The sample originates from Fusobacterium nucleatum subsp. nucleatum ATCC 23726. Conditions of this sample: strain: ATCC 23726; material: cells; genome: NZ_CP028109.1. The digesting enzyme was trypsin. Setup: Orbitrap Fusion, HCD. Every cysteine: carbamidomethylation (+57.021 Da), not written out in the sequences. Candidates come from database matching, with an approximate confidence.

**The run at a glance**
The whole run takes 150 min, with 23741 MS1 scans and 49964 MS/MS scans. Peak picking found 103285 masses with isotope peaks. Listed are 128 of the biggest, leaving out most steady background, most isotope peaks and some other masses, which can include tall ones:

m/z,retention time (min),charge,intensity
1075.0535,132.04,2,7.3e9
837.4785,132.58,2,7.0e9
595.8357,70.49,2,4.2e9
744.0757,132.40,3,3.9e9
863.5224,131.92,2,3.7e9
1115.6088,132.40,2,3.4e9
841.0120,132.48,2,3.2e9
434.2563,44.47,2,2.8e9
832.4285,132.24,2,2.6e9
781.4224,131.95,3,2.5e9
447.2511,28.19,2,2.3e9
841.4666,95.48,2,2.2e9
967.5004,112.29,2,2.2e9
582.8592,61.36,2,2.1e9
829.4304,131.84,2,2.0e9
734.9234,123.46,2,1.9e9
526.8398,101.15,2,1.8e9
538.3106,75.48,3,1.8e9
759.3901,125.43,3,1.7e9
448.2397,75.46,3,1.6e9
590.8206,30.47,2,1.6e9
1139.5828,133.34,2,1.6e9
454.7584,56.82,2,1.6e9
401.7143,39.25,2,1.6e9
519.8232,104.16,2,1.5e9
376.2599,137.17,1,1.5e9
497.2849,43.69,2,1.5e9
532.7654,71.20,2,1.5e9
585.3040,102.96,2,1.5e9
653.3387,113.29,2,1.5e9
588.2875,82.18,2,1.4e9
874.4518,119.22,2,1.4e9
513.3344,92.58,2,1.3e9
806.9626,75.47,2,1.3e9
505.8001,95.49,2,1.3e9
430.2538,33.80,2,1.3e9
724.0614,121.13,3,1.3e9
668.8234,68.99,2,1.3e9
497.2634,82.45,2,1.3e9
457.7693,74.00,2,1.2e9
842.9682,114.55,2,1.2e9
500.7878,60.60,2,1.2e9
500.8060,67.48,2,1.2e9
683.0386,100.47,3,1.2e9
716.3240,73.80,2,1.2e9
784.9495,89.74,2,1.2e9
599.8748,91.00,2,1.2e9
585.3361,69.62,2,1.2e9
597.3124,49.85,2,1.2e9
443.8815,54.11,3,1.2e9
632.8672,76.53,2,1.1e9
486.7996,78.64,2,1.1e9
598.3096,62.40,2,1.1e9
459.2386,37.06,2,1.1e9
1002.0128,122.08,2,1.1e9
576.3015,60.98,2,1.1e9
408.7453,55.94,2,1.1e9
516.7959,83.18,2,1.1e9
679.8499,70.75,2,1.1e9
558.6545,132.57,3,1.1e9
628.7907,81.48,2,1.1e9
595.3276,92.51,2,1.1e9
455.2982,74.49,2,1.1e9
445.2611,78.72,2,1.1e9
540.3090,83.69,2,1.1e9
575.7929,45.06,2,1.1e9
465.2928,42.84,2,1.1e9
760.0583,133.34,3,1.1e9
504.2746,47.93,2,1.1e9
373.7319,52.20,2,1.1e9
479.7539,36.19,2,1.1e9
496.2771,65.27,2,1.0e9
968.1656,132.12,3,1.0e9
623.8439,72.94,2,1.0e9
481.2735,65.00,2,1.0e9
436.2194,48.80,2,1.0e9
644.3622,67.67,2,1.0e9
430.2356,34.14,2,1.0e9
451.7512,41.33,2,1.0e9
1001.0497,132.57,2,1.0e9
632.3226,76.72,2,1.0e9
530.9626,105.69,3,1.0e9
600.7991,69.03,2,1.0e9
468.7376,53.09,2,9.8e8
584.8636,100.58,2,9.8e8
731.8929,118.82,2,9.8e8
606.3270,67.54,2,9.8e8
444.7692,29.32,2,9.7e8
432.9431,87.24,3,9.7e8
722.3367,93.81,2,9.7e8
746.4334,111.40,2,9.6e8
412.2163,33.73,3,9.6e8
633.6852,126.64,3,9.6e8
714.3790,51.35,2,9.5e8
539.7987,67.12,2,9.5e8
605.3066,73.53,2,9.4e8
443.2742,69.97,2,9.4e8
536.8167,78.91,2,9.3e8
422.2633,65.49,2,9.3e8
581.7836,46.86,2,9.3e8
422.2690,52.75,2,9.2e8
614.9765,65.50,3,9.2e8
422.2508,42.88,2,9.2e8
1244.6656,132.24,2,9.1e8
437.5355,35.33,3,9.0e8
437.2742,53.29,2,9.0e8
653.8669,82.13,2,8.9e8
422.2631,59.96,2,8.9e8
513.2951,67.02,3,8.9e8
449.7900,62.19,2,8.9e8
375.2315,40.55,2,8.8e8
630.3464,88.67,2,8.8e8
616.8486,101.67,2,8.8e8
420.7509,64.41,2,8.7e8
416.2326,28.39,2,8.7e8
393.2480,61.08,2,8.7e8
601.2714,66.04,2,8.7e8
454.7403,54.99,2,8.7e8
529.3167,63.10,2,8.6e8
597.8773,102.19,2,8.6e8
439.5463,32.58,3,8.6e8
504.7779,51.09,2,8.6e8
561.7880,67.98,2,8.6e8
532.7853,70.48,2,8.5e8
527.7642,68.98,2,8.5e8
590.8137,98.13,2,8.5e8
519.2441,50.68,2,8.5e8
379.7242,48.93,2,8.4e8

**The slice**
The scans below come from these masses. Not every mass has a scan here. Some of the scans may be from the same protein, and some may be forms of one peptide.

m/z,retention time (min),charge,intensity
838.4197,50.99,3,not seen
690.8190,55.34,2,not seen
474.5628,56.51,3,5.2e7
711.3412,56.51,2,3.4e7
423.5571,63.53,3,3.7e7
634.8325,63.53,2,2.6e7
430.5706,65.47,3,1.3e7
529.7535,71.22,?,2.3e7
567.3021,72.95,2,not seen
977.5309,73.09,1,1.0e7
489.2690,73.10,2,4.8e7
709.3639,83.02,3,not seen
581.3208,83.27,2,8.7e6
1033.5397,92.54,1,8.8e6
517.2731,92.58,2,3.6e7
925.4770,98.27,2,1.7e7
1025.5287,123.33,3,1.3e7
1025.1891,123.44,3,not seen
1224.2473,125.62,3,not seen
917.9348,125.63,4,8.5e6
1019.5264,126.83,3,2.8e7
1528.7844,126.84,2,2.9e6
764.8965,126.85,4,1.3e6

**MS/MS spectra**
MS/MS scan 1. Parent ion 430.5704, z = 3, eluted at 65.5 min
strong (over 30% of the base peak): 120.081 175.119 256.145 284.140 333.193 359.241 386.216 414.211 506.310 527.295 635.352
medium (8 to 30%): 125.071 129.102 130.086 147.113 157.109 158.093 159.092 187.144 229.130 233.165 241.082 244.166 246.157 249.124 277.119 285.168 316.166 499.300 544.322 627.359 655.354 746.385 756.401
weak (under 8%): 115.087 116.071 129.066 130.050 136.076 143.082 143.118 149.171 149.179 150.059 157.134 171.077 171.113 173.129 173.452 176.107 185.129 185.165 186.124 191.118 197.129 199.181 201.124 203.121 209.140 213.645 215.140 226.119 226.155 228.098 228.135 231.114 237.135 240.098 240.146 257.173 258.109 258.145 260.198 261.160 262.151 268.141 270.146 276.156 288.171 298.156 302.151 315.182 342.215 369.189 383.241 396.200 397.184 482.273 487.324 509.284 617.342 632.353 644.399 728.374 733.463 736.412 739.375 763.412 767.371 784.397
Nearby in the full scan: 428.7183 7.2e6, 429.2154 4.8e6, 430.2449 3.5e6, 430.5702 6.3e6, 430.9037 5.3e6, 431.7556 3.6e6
Match: RQELQEFIAR
P(correct): 99%
Alternatives: none found
From: ABC transporter, ATP-binding protein (HMPREF0397_0640, D5RBQ5)
Interpreted peaks: 414.211 = b(3)+, 120.081 = imm F, 175.119 = y(1)+, 386.216 = a(3)+, 506.310 = y(4)+, 527.295 = b(4)+, 359.241 = y(3)+, 635.352 = y(5)+, 246.157 = y(2)+, 285.168 = b(2)+, 499.300 = a(4)+, 229.130 = y(2)-NH3+, 655.354 = b(5)+, 746.385 = y(6)-NH3+, 233.165 = int. FI-CO, 756.401 = a(6)+, 158.093 = y(1)-NH3+, 157.109 = y(1)-H2O+, 627.359 = a(5)+, 249.124 = int. EF-CO, 277.119 = int. EF, 268.141 = b(2)-NH3+, 397.184 = b(3)-NH3+, 617.342 = y(5)-H2O+, 784.397 = b(6)+, 261.160 = int. FI, 342.215 = y(3)-NH3+, 763.412 = y(6)+, 185.129 = int. IA, 396.200 = b(3)-H2O+, 257.173 = a(2)+, 258.109 = int. QE, 157.134 = int. IA-CO, 767.371 = b(6)-NH3+, 509.284 = b(4)-H2O+, 240.098 = int. QE-H2O

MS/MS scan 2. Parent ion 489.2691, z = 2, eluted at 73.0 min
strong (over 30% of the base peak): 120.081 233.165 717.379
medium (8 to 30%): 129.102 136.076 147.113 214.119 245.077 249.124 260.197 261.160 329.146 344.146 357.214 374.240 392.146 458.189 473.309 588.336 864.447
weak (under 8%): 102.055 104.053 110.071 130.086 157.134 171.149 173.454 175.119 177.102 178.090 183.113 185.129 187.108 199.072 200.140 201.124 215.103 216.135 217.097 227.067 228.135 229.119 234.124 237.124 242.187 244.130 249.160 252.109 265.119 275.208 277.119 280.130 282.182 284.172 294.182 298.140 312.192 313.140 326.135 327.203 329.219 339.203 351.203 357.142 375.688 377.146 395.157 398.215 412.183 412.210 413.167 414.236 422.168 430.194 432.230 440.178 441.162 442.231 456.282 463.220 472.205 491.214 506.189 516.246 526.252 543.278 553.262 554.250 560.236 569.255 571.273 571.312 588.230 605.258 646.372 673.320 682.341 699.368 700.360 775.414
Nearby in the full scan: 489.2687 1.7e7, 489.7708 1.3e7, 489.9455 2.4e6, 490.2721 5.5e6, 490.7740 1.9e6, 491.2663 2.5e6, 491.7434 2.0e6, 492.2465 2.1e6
Match: LFEDVNLK
P(correct): 99%
Alternatives: none found
From: ABC transporter, ATP-binding protein (HMPREF0397_0640, D5RBQ5)
Interpreted peaks: 120.081 = imm F, 233.165 = a(2)+, 717.379 = y(6)+, 374.240 = y(3)+, 473.309 = y(4)+, 588.336 = y(5)+, 260.197 = y(2)+, 864.447 = y(7)+, 392.146 = int. FED, 147.113 = y(1)+, 129.102 = y(1)-H2O+, 357.214 = y(3)-NH3+, 329.146 = int. DVN, 245.077 = int. ED, 458.189 = int. EDVN, 214.119 = int. VN, 249.124 = int. FE-CO, 344.146 = int. EDV, 261.160 = b(2)+, 277.119 = int. FE, 200.140 = int. NL-CO, 699.368 = y(6)-H2O+, 326.135 = int. EDV-H2O, 130.086 = y(1)-NH3+, 228.135 = int. NL, 215.103 = int. DV, 187.108 = int. DV-CO, 456.282 = y(4)-NH3+, 491.214 = int. FEDV, 227.067 = int. ED-H2O, 442.231 = int. DVNL, 242.187 = y(2)-H2O+, 327.203 = int. VNL, 102.055 = imm E, 571.312 = y(5)-NH3+

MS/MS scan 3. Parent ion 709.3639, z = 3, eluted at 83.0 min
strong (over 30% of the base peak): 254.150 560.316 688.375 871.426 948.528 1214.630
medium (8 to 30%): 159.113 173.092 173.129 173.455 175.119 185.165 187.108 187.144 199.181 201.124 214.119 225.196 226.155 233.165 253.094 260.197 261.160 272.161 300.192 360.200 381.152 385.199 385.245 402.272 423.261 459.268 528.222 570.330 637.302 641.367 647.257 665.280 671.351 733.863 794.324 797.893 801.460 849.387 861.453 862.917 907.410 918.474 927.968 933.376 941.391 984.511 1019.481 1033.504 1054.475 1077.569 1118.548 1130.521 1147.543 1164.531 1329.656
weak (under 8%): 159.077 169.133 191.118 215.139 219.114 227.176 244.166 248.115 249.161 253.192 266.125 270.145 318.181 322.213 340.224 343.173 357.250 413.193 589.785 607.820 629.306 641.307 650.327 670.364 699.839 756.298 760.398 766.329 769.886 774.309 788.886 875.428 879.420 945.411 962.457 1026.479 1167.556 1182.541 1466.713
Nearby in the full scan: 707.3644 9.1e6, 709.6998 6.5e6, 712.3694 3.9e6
Match: GTILFGAHDHEFIQTVANR
P(correct): 99%
Alternatives: none found
From: ABC transporter, ATP-binding protein (HMPREF0397_0640, D5RBQ5)
Interpreted peaks: 254.150 = b(3)-H2O+, 688.375 = y(6)+, 871.426 = y(15)++, 1214.630 = y(10)+, 948.528 = y(8)+, 560.316 = y(5)+, 801.460 = y(7)+, 1077.569 = y(9)+, 1329.656 = y(11)+, 927.968 = y(16)++, 797.893 = y(14)++, 272.161 = b(3)+, 233.165 = int. LF-CO, 360.200 = y(3)+, 175.119 = y(1)+, 253.094 = int. HD, 733.863 = y(12)++, 459.268 = y(4)+, 381.152 = int. GAHD, 261.160 = int. LF, 199.181 = int. IL-CO, 187.144 = int. TI-CO, 173.129 = int. TV-CO, 201.124 = int. TV, 671.351 = y(6)-NH3+, 862.917 = y(15)-NH3++, 385.245 = b(4)+, 984.511 = y(17)++, 788.886 = y(14)-H2O++, 266.125 = int. GAH, 227.176 = int. IL, 875.428 = b(16)-NH3++, 159.077 = b(2)+, 318.181 = int. LFG, 244.166 = a(3)+, 607.820 = y(10)++, 589.785 = b(11)++, 670.364 = y(6)-H2O+, 343.173 = y(3)-NH3+, 413.193 = int. FGAH, 215.139 = int. TI, 357.250 = a(4)+, 1466.713 = y(12)+

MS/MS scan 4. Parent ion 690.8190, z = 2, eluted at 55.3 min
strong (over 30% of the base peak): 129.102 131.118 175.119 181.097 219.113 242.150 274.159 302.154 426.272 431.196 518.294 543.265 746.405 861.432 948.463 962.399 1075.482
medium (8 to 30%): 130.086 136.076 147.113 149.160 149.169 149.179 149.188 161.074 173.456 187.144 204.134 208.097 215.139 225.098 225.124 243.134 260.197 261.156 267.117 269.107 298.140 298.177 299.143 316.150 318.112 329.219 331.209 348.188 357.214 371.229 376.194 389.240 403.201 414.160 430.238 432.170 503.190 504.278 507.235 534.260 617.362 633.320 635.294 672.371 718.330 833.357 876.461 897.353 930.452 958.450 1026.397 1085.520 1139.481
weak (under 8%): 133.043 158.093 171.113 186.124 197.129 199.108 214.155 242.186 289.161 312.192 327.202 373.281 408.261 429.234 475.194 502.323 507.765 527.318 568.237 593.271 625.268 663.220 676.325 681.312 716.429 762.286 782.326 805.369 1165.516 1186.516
Match: LQLEDM[Oxidation]QMSNR
P(correct): 90%
Alternatives: none found
From: ABC transporter, ATP-binding protein (HMPREF0397_0640, D5RBQ5)
Interpreted peaks: 1075.482 = y(9)-CH4SO+, 242.150 = b(2)+, 175.119 = y(1)+, 962.399 = y(8)-CH4SO+, 833.357 = y(7)-CH4SO+, 1139.481 = y(9)+, 718.330 = y(6)-CH4SO+, 225.124 = b(2)-NH3+, 1026.397 = y(8)+, 376.194 = y(3)+, 897.353 = y(7)+, 507.235 = y(4)+, 635.294 = y(5)+, 782.326 = y(6)+, 214.155 = a(2)+, 158.093 = y(1)-NH3+, 289.161 = y(2)+, 625.268 = y(10)-H2O++
Further peaks fit a co-eluting peptide: YMHSDIDTLER/2 at m/z 690.32, with 432.170 = b(3)+, 518.294 = y(4)+, 633.320 = y(5)+, 746.405 = y(6)+, 861.432 = y(7)+, 948.463 = y(8)+, 1085.520 = y(9)+

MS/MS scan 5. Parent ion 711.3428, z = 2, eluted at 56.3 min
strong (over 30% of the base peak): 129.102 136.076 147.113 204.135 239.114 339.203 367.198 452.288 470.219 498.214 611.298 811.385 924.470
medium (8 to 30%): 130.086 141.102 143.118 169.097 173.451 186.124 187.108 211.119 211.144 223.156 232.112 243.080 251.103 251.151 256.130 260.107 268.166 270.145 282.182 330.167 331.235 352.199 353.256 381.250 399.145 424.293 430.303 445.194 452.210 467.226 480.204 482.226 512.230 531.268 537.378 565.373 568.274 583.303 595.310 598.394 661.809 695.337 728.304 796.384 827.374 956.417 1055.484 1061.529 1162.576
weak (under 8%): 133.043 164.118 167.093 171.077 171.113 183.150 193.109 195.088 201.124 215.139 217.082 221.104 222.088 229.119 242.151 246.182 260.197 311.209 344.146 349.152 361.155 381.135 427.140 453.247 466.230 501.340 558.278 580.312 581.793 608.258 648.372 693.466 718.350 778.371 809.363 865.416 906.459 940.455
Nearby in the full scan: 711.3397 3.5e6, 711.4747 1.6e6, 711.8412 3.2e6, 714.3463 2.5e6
Match: VCTHITDIDYGK
P(correct): 99%
Alternatives: none found
From: ABC transporter, ATP-binding protein (HMPREF0397_0640, D5RBQ5)
Interpreted peaks: 367.198 = y(3)+, 204.135 = y(2)+, 129.102 = y(1)-H2O+, 498.214 = b(4)+, 811.385 = y(7)+, 147.113 = y(1)+, 136.076 = imm Y, 239.114 = int. TH, 924.470 = y(8)+, 470.219 = a(4)+, 611.298 = b(5)+, 130.086 = y(1)-NH3+, 1055.484 = b(9)+, 827.374 = b(7)+, 482.226 = y(4)+, 186.124 = y(2)-H2O+, 595.310 = y(5)+, 260.107 = b(2)+, 352.199 = int. THI, 583.303 = a(5)+, 251.151 = int. HI, 223.156 = int. HI-CO, 399.145 = int. CTH, 1061.529 = y(9)+, 480.204 = b(4)-H2O+, 211.119 = int. TH-CO, 531.268 = y(9)++, 467.226 = int. HITD, 1162.576 = y(10)+, 445.194 = int. TDID, 187.108 = y(2)-NH3+, 661.809 = y(11)++, 512.230 = int. CTHI, 232.112 = a(2)+, 330.167 = int. ITD, 221.104 = int. TH-H2O, 381.135 = int. CTH-H2O, 344.146 = int. DID, 940.455 = b(8)+, 229.119 = int. DI, 809.363 = b(7)-H2O+, 361.155 = b(3)+, 215.139 = int. IT, 453.247 = int. THIT, 581.793 = y(10)++, 906.459 = y(8)-H2O+, 133.043 = imm C(cam), 201.124 = int. DI-CO, 217.082 = int. TD

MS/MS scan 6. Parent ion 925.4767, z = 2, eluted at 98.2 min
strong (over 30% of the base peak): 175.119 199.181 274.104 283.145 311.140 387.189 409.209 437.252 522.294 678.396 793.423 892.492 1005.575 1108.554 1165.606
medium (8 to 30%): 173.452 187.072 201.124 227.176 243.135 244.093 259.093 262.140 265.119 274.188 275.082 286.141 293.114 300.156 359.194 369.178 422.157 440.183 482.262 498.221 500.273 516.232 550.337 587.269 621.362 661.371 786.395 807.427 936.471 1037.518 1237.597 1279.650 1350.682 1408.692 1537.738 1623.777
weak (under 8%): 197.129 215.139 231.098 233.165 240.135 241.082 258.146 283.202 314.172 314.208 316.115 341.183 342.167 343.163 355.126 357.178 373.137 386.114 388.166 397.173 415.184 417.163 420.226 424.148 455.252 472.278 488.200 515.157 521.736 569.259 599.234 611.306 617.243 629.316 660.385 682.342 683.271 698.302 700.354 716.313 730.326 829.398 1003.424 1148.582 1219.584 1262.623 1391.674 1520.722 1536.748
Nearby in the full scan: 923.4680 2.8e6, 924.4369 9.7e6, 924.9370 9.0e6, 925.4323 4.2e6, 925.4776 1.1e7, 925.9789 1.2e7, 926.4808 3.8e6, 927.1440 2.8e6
Match: ILSGELEATEGEVIFDK
P(correct): 99%
Alternatives: none found
From: ABC transporter, ATP-binding protein (HMPREF0397_0640, D5RBQ5)
Interpreted peaks: 199.181 = a(2)+, 274.104 = int. SGE, 409.209 = y(3)+, 387.189 = int. LSGE, 522.294 = y(4)+, 1108.554 = y(10)+, 227.176 = b(2)+, 1037.518 = y(9)+, 807.427 = y(7)+, 1237.597 = y(11)+, 621.362 = y(5)+, 262.140 = y(2)+, 1350.682 = y(12)+, 500.273 = b(5)+, 936.471 = y(8)+, 286.141 = int. GEV, 300.156 = int. GEL, 1623.777 = y(15)+, 482.262 = b(5)-H2O+, 472.278 = a(5)+, 1219.584 = y(11)-H2O+, 314.208 = b(3)+, 316.115 = int. EGE, 314.172 = int. LEA, 415.184 = int. EGEV, 417.163 = int. TEGE, 258.146 = int. LSG, 240.135 = int. LSG-H2O, 1536.748 = y(14)+
Further peaks fit a co-eluting peptide: FYEENCLVDQIYVR/2 at m/z 924.44, with 175.119 = y(1)+, 274.188 = y(2)+, 311.140 = b(2)+, 437.252 = y(3)+, 440.183 = b(3)+, 550.337 = y(4)+, 678.396 = y(5)+, 683.271 = b(5)+, 793.423 = y(6)+, 892.492 = y(7)+, 1005.575 = y(8)+, 1165.606 = y(9)+, 1279.650 = y(10)+, 1408.692 = y(11)+, 1537.738 = y(12)+

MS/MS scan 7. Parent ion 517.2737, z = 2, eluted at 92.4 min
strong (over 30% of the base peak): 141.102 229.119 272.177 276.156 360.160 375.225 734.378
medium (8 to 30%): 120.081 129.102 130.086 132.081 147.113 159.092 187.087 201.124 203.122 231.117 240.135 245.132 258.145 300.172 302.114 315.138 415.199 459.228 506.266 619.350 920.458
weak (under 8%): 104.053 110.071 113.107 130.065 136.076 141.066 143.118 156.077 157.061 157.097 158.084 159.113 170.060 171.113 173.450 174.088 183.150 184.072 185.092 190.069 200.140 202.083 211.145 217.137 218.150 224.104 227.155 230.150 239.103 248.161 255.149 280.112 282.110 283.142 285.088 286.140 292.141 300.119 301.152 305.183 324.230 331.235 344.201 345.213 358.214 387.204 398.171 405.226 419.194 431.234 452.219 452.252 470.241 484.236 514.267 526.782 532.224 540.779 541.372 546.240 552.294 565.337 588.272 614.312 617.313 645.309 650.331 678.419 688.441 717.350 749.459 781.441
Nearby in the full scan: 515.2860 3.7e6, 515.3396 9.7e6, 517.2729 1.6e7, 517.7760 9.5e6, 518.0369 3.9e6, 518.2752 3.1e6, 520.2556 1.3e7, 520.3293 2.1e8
Match: LWDIMVEK
P(correct): 99%
Alternatives: none found
From: ABC transporter, ATP-binding protein (HMPREF0397_0640, D5RBQ5)
Interpreted peaks: 360.160 = int. DIM, 734.378 = y(6)+, 272.177 = a(2)+, 375.225 = y(3)+, 276.156 = y(2)+, 258.145 = y(2)-H2O+, 159.092 = imm W, 506.266 = y(4)+, 129.102 = y(1)-H2O+, 415.199 = b(3)+, 147.113 = y(1)+, 920.458 = y(7)+, 619.350 = y(5)+, 459.228 = int. DIMV, 300.172 = b(2)+, 130.086 = y(1)-NH3+, 104.053 = imm M, 546.240 = int. WDIM, 452.219 = y(7)-NH3++, 344.201 = int. IMV, 387.204 = a(3)+, 717.350 = y(6)-NH3+
Further peaks fit a co-eluting peptide: NSVPSDFTKPGHIFPLIAK/4 at m/z 517.79, with 202.083 = b(2)+, 218.150 = y(2)+, 301.152 = b(3)+, 331.235 = y(3)+, 541.372 = y(5)+, 688.441 = y(6)+

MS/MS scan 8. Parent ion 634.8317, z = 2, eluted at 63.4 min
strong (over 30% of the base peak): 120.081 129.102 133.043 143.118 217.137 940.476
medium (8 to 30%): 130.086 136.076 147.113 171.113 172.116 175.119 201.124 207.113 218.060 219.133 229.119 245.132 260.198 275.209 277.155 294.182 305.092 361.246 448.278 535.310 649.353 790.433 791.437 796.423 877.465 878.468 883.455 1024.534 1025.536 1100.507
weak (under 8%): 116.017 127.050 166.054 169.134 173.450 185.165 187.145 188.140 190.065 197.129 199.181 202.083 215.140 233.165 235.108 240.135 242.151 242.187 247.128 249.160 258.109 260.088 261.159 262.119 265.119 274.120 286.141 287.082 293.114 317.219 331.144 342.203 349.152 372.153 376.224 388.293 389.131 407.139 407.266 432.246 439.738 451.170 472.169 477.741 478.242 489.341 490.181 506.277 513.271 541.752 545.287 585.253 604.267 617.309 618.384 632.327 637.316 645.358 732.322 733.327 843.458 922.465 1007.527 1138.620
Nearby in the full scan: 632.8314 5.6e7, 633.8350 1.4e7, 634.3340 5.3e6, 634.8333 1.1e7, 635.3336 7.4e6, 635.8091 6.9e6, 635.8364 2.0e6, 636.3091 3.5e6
Match: MLFSGDETLKK
P(correct): 99%
Alternatives: none found
From: ABC transporter, ATP-binding protein (HMPREF0397_0640, D5RBQ5)
Interpreted peaks: 217.137 = a(2)+, 120.081 = imm F, 129.102 = y(1)-H2O+, 147.113 = y(1)+, 245.132 = b(2)+, 877.465 = y(8)+, 1024.534 = y(9)+, 130.086 = y(1)-NH3+, 275.209 = y(2)+, 790.433 = y(7)+, 618.384 = y(5)+, 388.293 = y(3)+, 389.131 = int. SGDE, 489.341 = y(4)+, 260.088 = int. SGD
Further peaks fit a co-eluting peptide: GLCGSFNSSTLK/2 at m/z 635.81, with 171.113 = b(2)+, 260.198 = y(2)+, 331.144 = b(3)+, 361.246 = y(3)+, 448.278 = y(4)+, 535.310 = y(5)+, 649.353 = y(6)+, 796.423 = y(7)+, 883.455 = y(8)+, 940.476 = y(9)+, 1100.507 = y(10)+

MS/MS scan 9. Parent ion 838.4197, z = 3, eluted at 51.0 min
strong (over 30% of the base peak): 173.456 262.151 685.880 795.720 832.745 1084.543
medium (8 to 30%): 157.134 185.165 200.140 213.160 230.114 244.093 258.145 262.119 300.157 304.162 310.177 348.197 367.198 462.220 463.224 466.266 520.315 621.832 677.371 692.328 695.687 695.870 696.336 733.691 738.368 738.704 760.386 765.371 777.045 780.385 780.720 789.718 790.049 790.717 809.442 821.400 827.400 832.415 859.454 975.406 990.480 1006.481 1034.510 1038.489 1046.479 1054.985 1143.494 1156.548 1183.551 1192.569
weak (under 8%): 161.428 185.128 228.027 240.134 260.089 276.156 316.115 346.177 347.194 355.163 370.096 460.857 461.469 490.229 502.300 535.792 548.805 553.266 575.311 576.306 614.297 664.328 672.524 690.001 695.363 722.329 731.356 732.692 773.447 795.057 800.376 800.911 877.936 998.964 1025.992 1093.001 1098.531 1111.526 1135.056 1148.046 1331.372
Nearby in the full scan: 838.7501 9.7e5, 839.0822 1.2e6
Match: no confident match

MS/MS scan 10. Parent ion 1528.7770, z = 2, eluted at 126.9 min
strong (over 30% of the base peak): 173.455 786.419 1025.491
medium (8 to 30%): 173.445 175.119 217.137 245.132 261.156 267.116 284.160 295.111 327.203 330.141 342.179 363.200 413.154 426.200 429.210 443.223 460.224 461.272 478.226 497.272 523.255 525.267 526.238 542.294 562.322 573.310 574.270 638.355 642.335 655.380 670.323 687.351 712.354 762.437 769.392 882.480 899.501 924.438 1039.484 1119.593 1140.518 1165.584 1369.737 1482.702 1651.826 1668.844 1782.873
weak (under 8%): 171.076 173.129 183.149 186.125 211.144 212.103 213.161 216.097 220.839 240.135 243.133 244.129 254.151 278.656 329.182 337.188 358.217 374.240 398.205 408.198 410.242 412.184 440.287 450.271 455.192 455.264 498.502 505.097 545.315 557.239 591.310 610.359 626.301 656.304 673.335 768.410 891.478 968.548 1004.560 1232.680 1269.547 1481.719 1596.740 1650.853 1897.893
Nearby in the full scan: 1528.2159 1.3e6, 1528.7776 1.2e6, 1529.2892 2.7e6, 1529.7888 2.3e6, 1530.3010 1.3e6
Match: LMLSGANVLLFDNPSDHLDLESITSLNK
P(correct): 90%
Alternatives: none found
From: ABC transporter, ATP-binding protein (HMPREF0397_0640, D5RBQ5)
Interpreted peaks: 786.419 = b(8)+, 562.322 = y(5)+, 261.156 = y(2)+, 245.132 = b(2)+, 217.137 = a(2)+, 461.272 = y(4)+, 769.392 = b(8)-NH3+, 670.323 = b(7)-NH3+, 1668.844 = y(15)+, 762.437 = y(7)+, 899.501 = b(9)+, 330.141 = int. SGAN, 342.179 = int. GANV, 327.203 = int. NVL, 687.351 = b(7)+, 1782.873 = y(16)+, 1119.593 = y(10)+, 882.480 = b(9)-NH3+, 573.310 = b(6)+, 1651.826 = y(15)-NH3+, 1369.737 = y(12)+, 1004.560 = y(9)+, 1232.680 = y(11)+, 440.287 = int. NVLL, 358.217 = b(3)+, 1897.893 = y(17)+, 1650.853 = y(15)-H2O+, 374.240 = y(3)+, 545.315 = a(6)+, 768.410 = b(8)-H2O+, 244.129 = y(2)-NH3+, 891.478 = y(8)+, 329.182 = int. LSGA, 216.097 = int. SGA

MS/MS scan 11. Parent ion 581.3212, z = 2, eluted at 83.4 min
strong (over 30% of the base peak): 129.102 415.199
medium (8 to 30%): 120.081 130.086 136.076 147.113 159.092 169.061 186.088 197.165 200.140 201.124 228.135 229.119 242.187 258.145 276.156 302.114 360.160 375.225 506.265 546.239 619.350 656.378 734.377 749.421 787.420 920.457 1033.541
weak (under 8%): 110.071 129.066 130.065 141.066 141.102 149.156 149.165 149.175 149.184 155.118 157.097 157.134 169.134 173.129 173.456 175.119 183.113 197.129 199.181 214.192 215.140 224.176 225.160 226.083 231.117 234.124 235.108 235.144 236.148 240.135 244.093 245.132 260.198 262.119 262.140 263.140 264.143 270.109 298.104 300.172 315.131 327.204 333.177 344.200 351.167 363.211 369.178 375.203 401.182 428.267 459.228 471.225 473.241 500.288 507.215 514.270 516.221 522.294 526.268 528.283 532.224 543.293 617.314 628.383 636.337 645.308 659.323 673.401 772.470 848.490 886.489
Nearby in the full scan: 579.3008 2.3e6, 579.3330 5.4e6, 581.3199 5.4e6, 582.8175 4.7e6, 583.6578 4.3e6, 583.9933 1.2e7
Against scan 7, this peptide measures about 128.10 Da heavier. Recurring here: that scan's y(1)+, y(2)+, y(3)+, y(4)+, y(5)+, y(6)+ and y(7)+. Moved by the same mass: scan 7's b(2)+ to 428.267 (b(3)+ here), b(3)+ to 543.293 (b(4)+ here).
Match: KLWDIMVEK
P(correct): 99%
Alternatives: none found
From: ABC transporter, ATP-binding protein (HMPREF0397_0640, D5RBQ5)
Interpreted peaks: 129.102 = y(1)-H2O+, 415.199 = int. LWD, 147.113 = y(1)+, 920.457 = y(7)+, 130.086 = y(1)-NH3+, 258.145 = y(2)-H2O+, 375.225 = y(3)+, 276.156 = y(2)+, 506.265 = y(4)+, 360.160 = int. DIM, 619.350 = y(5)+, 734.377 = y(6)+, 1033.541 = y(8)+, 787.420 = b(6)+, 242.187 = b(2)+, 656.378 = b(5)+, 159.092 = imm W, 546.239 = int. WDIM, 224.176 = b(2)-H2O+, 543.293 = b(4)+, 459.228 = int. DIMV, 528.283 = int. LWDI, 225.160 = b(2)-NH3+, 473.241 = int. IMVE, 428.267 = b(3)+, 214.192 = a(2)+, 344.200 = int. IMV, 886.489 = b(7)+, 628.383 = a(5)+, 526.268 = b(4)-NH3+

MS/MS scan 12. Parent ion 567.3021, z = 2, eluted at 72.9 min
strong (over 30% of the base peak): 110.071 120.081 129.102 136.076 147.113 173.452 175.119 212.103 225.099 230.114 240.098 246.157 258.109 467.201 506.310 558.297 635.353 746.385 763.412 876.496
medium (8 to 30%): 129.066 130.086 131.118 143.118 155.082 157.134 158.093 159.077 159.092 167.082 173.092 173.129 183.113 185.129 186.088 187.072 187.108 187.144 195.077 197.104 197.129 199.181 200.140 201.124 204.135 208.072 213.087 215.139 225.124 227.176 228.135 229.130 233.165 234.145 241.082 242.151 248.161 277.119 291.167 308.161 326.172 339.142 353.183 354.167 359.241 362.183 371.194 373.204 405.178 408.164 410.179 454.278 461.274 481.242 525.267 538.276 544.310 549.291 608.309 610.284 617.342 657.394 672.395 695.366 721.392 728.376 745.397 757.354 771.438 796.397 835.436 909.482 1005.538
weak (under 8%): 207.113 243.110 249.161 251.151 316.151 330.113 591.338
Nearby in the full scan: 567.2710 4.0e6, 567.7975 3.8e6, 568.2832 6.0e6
Relative to scan 1, this peptide measures about 156.10 Da lighter. Recurring here: that scan's y(1)+, y(2)+, y(3)+, y(4)+, y(5)+ and y(6)+. Shifted by that mass: that scan's b(3)+ to 258.109 (b(2)+ here), b(4)+ to 371.194 (b(3)+ here).
Match: QELQEFIAR
P(correct): 99%
Alternatives: none found
From: ABC transporter, ATP-binding protein (HMPREF0397_0640, D5RBQ5)
Interpreted peaks: 876.496 = y(7)+, 635.353 = y(5)+, 763.412 = y(6)+, 506.310 = y(4)+, 175.119 = y(1)+, 240.098 = b(2)-H2O+, 558.297 = precursor-H2O++, 746.385 = y(6)-NH3+, 120.081 = imm F, 258.109 = b(2)+, 246.157 = y(2)+, 230.114 = a(2)+, 371.194 = b(3)+, 359.241 = y(3)+, 241.082 = b(2)-NH3+, 242.151 = int. LQ, 354.167 = b(3)-NH3+, 353.183 = b(3)-H2O+, 229.130 = y(2)-NH3+, 1005.538 = y(8)+, 158.093 = y(1)-NH3+, 617.342 = y(5)-H2O+, 373.204 = y(6)-H2O++, 157.134 = int. IA-CO, 481.242 = b(4)-H2O+, 185.129 = int. IA, 745.397 = y(6)-H2O+, 610.284 = b(5)-H2O+, 405.178 = int. QEF, 757.354 = b(6)-H2O+, 277.119 = int. EF

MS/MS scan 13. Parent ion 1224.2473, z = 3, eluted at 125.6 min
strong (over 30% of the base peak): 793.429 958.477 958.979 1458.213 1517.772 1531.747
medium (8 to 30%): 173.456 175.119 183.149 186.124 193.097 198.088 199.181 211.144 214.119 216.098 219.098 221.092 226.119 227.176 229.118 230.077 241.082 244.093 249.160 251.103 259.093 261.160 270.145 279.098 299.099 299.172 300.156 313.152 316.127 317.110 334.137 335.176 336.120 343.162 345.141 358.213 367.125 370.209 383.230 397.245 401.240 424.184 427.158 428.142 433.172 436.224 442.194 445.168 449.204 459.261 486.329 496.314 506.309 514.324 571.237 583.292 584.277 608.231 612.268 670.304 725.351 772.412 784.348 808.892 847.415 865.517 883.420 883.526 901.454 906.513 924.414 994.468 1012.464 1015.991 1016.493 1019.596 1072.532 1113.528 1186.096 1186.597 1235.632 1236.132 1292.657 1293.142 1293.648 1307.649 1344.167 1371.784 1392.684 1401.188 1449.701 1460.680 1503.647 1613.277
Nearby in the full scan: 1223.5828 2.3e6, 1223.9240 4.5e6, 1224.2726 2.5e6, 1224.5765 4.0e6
Match: DNSQYFNN[Deamidated]TDVNLIDWLRPYSPDEHEAFIR picked at isotope +1
P(correct): 55%
Alternatives: DNSQYFNNTDVN[Deamidated]LIDWLRPYSPDEHEAFIR picked at isotope +1 [20%]; DNSQYFN[Deamidated]NTDVNLIDWLRPYSPDEHEAFIR picked at isotope +1 [10%]
From: ABC transporter, ATP-binding protein (HMPREF0397_0640, D5RBQ5)
Interpreted peaks under the best match: 958.979 = y(15)++ M+1, 958.477 = y(15)++, 1531.747 = y(25)++, 1458.213 = y(24)++, 1236.132 = y(20)++ M+1, 901.454 = y(7)+, 230.077 = b(2)+, 1186.597 = y(19)++ M+1, 1016.493 = y(16)++ M+1, 1293.648 = y(21)++ M+1, 1401.188 = y(23)++, 1613.277 = y(26)++, 1015.991 = y(16)++, 1235.632 = y(20)++, 427.158 = b(4)-H2O+, 1460.680 = y(12)+, 317.110 = b(3)+, 772.412 = y(6)+, 1449.701 = y(24)-NH3++, 1186.096 = y(19)++, 506.309 = y(4)+, 299.099 = b(3)-H2O+, 608.231 = b(5)+, 1293.142 = y(21)++, 175.119 = y(1)+, 1072.532 = y(17)++, 445.168 = b(4)+, 428.142 = b(4)-NH3+, 1113.528 = y(9)+, 808.892 = y(13)++

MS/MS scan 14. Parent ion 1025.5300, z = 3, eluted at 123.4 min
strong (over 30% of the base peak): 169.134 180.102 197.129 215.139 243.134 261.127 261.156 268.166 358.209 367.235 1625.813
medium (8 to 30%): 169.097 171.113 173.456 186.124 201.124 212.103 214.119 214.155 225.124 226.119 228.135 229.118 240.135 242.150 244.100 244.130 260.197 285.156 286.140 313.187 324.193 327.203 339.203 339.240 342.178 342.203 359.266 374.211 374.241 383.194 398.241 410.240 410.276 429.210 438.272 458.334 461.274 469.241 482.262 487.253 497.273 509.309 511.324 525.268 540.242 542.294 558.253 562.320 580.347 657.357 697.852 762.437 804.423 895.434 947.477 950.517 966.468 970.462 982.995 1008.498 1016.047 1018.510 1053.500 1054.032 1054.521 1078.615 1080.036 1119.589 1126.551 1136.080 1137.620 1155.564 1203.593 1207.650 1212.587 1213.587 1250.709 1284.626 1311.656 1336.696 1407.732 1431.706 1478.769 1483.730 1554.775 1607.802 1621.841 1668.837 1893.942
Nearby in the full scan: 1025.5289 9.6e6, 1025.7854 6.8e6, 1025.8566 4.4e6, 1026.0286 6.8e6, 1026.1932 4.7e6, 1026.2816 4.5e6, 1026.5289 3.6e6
Match: LM[Oxidation]LSGANVLLFDNPSDHLDLESITSLNK picked at isotope +2
P(correct): 85%
Alternatives: none found
From: ABC transporter, ATP-binding protein (HMPREF0397_0640, D5RBQ5)
Interpreted peaks: 197.129 = b(2)-CH4SO+, 261.127 = b(2)+, 261.156 = y(2)+, 562.320 = y(5)+, 1554.775 = y(14)-NH3+, 244.130 = y(2)-NH3+, 762.437 = y(7)+, 374.211 = b(3)+, 461.274 = y(4)+, 1668.837 = y(15)+, 1119.589 = y(10)+, 374.241 = y(3)+, 1136.080 = y(20)++

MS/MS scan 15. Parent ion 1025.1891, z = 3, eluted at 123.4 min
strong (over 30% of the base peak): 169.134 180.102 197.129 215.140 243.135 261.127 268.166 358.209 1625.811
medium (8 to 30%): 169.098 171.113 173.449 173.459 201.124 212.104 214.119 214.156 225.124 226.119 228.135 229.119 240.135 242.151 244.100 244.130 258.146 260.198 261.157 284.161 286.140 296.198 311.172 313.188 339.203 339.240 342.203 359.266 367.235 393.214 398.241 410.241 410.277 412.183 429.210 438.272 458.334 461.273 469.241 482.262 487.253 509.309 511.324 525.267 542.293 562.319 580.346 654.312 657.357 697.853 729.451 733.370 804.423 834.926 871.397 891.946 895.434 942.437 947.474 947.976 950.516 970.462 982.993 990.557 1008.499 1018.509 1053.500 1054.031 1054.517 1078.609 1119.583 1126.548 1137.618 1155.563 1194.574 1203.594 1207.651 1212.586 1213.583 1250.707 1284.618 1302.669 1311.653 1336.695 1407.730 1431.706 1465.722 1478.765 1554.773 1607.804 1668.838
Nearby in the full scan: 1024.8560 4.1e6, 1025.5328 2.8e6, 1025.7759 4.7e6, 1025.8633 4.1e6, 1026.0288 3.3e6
Match: LM[Oxidation]LSGANVLLFDNPSDHLDLESITSLNK picked at isotope +1
P(correct): 55%
Alternatives: LM[Oxidation]LSGAN[Deamidated]VLLFDNPSDHLDLESITSLNK [35%]
From: ABC transporter, ATP-binding protein (HMPREF0397_0640, D5RBQ5)
Interpreted peaks under the best match: 197.129 = b(2)-CH4SO+, 261.127 = b(2)+, 261.157 = y(2)+, 1554.773 = y(14)-NH3+, 562.319 = y(5)+, 244.130 = y(2)-NH3+, 461.273 = y(4)+, 1119.583 = y(10)+, 1668.838 = y(15)+, 834.926 = y(15)++, 891.946 = y(16)++

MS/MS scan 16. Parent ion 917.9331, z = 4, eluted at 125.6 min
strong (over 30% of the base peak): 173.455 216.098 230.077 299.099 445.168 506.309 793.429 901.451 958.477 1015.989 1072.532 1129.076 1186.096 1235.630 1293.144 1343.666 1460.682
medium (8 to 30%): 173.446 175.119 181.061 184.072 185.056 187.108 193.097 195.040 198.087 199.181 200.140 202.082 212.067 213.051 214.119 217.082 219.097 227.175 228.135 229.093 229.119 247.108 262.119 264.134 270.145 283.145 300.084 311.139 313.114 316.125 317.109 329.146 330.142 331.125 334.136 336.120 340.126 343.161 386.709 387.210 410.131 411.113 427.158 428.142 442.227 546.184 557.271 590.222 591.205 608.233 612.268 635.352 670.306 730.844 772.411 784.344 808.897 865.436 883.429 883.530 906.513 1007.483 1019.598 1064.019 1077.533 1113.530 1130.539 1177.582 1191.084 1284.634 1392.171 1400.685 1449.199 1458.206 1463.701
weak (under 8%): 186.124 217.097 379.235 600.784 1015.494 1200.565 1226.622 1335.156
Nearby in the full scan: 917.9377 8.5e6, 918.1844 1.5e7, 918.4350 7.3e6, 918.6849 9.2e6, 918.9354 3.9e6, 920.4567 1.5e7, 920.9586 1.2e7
Match: DNSQYFNNTDVNLIDWLRPYSPDEHEAFIR
P(correct): 99%
Alternatives: none found
From: ABC transporter, ATP-binding protein (HMPREF0397_0640, D5RBQ5)
Interpreted peaks: 1015.989 = y(16)++, 958.477 = y(15)++, 1186.096 = y(19)++, 1072.532 = y(17)++, 230.077 = b(2)+, 1293.144 = y(21)++, 216.098 = int. SQ, 901.451 = y(7)+, 1235.630 = y(20)++, 1129.076 = y(18)++, 1460.682 = y(12)+, 299.099 = b(3)-H2O+, 1343.666 = y(22)++, 445.168 = b(4)+, 506.309 = y(4)+, 283.145 = int. YF-CO, 317.109 = b(3)+, 428.142 = b(4)-NH3+, 427.158 = b(4)-H2O+, 608.233 = b(5)+, 772.411 = y(6)+, 635.352 = y(5)+, 175.119 = y(1)+, 262.119 = int. FN, 1177.582 = y(19)-NH3++, 808.897 = y(13)++, 212.067 = b(2)-H2O+, 229.093 = int. NN, 202.082 = a(2)+, 1400.685 = y(23)++, 557.271 = y(9)++, 865.436 = y(14)++, 199.181 = int. LI-CO, 311.139 = int. YF, 1113.530 = y(9)+, 313.114 = int. NTD-H2O, 200.140 = int. NL-CO, 198.087 = int. SQ-H2O, 214.119 = int. VN, 227.175 = int. LI, 213.051 = b(2)-NH3+, 330.142 = int. NSQ, 300.084 = b(3)-NH3+, 329.146 = int. DVN, 1449.199 = y(24)-NH3++, 1064.019 = y(17)-NH3++, 442.227 = y(7)-H2O++, 217.082 = int. TD, 590.222 = b(5)-H2O+, 591.205 = b(5)-NH3+, 1284.634 = y(21)-NH3++, 1007.483 = y(16)-NH3++, 331.125 = int. NTD, 730.844 = y(12)++, 1392.171 = y(23)-NH3++, 229.119 = int. ID, 386.709 = y(6)++, 228.135 = int. NL, 1200.565 = y(10)+, 1226.622 = y(20)-H2O++, 1335.156 = y(22)-NH3++, 186.124 = int. VN-CO, 600.784 = y(10)++

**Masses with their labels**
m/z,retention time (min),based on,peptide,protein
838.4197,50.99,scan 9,not assigned,-
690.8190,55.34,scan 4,LQLEDM[Oxidation]QMSNR,"ABC transporter, ATP-binding protein (D5RBQ5)"
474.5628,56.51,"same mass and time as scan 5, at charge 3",VCTHITDIDYGK,"ABC transporter, ATP-binding protein (D5RBQ5)"
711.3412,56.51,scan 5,VCTHITDIDYGK,"ABC transporter, ATP-binding protein (D5RBQ5)"
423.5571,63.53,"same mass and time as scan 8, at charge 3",MLFSGDETLKK,"ABC transporter, ATP-binding protein (D5RBQ5)"
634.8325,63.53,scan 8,MLFSGDETLKK,"ABC transporter, ATP-binding protein (D5RBQ5)"
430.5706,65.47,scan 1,RQELQEFIAR,"ABC transporter, ATP-binding protein (D5RBQ5)"
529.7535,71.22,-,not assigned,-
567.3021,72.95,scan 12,QELQEFIAR,"ABC transporter, ATP-binding protein (D5RBQ5)"
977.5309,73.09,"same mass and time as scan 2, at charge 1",LFEDVNLK,"ABC transporter, ATP-binding protein (D5RBQ5)"
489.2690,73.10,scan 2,LFEDVNLK,"ABC transporter, ATP-binding protein (D5RBQ5)"
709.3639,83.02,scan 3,GTILFGAHDHEFIQTVANR,"ABC transporter, ATP-binding protein (D5RBQ5)"
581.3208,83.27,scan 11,KLWDIMVEK,"ABC transporter, ATP-binding protein (D5RBQ5)"
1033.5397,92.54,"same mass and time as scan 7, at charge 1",LWDIMVEK,"ABC transporter, ATP-binding protein (D5RBQ5)"
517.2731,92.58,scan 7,LWDIMVEK,"ABC transporter, ATP-binding protein (D5RBQ5)"
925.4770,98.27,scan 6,ILSGELEATEGEVIFDK,"ABC transporter, ATP-binding protein (D5RBQ5)"
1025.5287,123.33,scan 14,LM[Oxidation]LSGANVLLFDNPSDHLDLESITSLNK picked at isotope +2,"ABC transporter, ATP-binding protein (D5RBQ5)"
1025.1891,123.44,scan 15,LM[Oxidation]LSGANVLLFDNPSDHLDLESITSLNK picked at isotope +1 (uncertain),"ABC transporter, ATP-binding protein (D5RBQ5)"
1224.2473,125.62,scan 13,DNSQYFNN[Deamidated]TDVNLIDWLRPYSPDEHEAFIR picked at isotope +1 (uncertain),"ABC transporter, ATP-binding protein (D5RBQ5)"
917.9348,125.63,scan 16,DNSQYFNNTDVNLIDWLRPYSPDEHEAFIR,"ABC transporter, ATP-binding protein (D5RBQ5)"
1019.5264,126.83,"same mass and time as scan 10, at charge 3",LMLSGANVLLFDNPSDHLDLESITSLNK,"ABC transporter, ATP-binding protein (D5RBQ5)"
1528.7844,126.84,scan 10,LMLSGANVLLFDNPSDHLDLESITSLNK,"ABC transporter, ATP-binding protein (D5RBQ5)"
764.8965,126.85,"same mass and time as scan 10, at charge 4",LMLSGANVLLFDNPSDHLDLESITSLNK,"ABC transporter, ATP-binding protein (D5RBQ5)"

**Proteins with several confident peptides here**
- Scans 1, 2, 3, 4, 5, 6, 7, 8, 10, 11, 12, 13, 14, 15 and 16: 12 peptides of ABC transporter, ATP-binding protein (HMPREF0397_0640, D5RBQ5). These scans cover residues 16-23, 46-62, 91-99, 219-230, 263-272, 293-303, 391-420, 426-436, 453-480 and 487-505 of its 539 residues.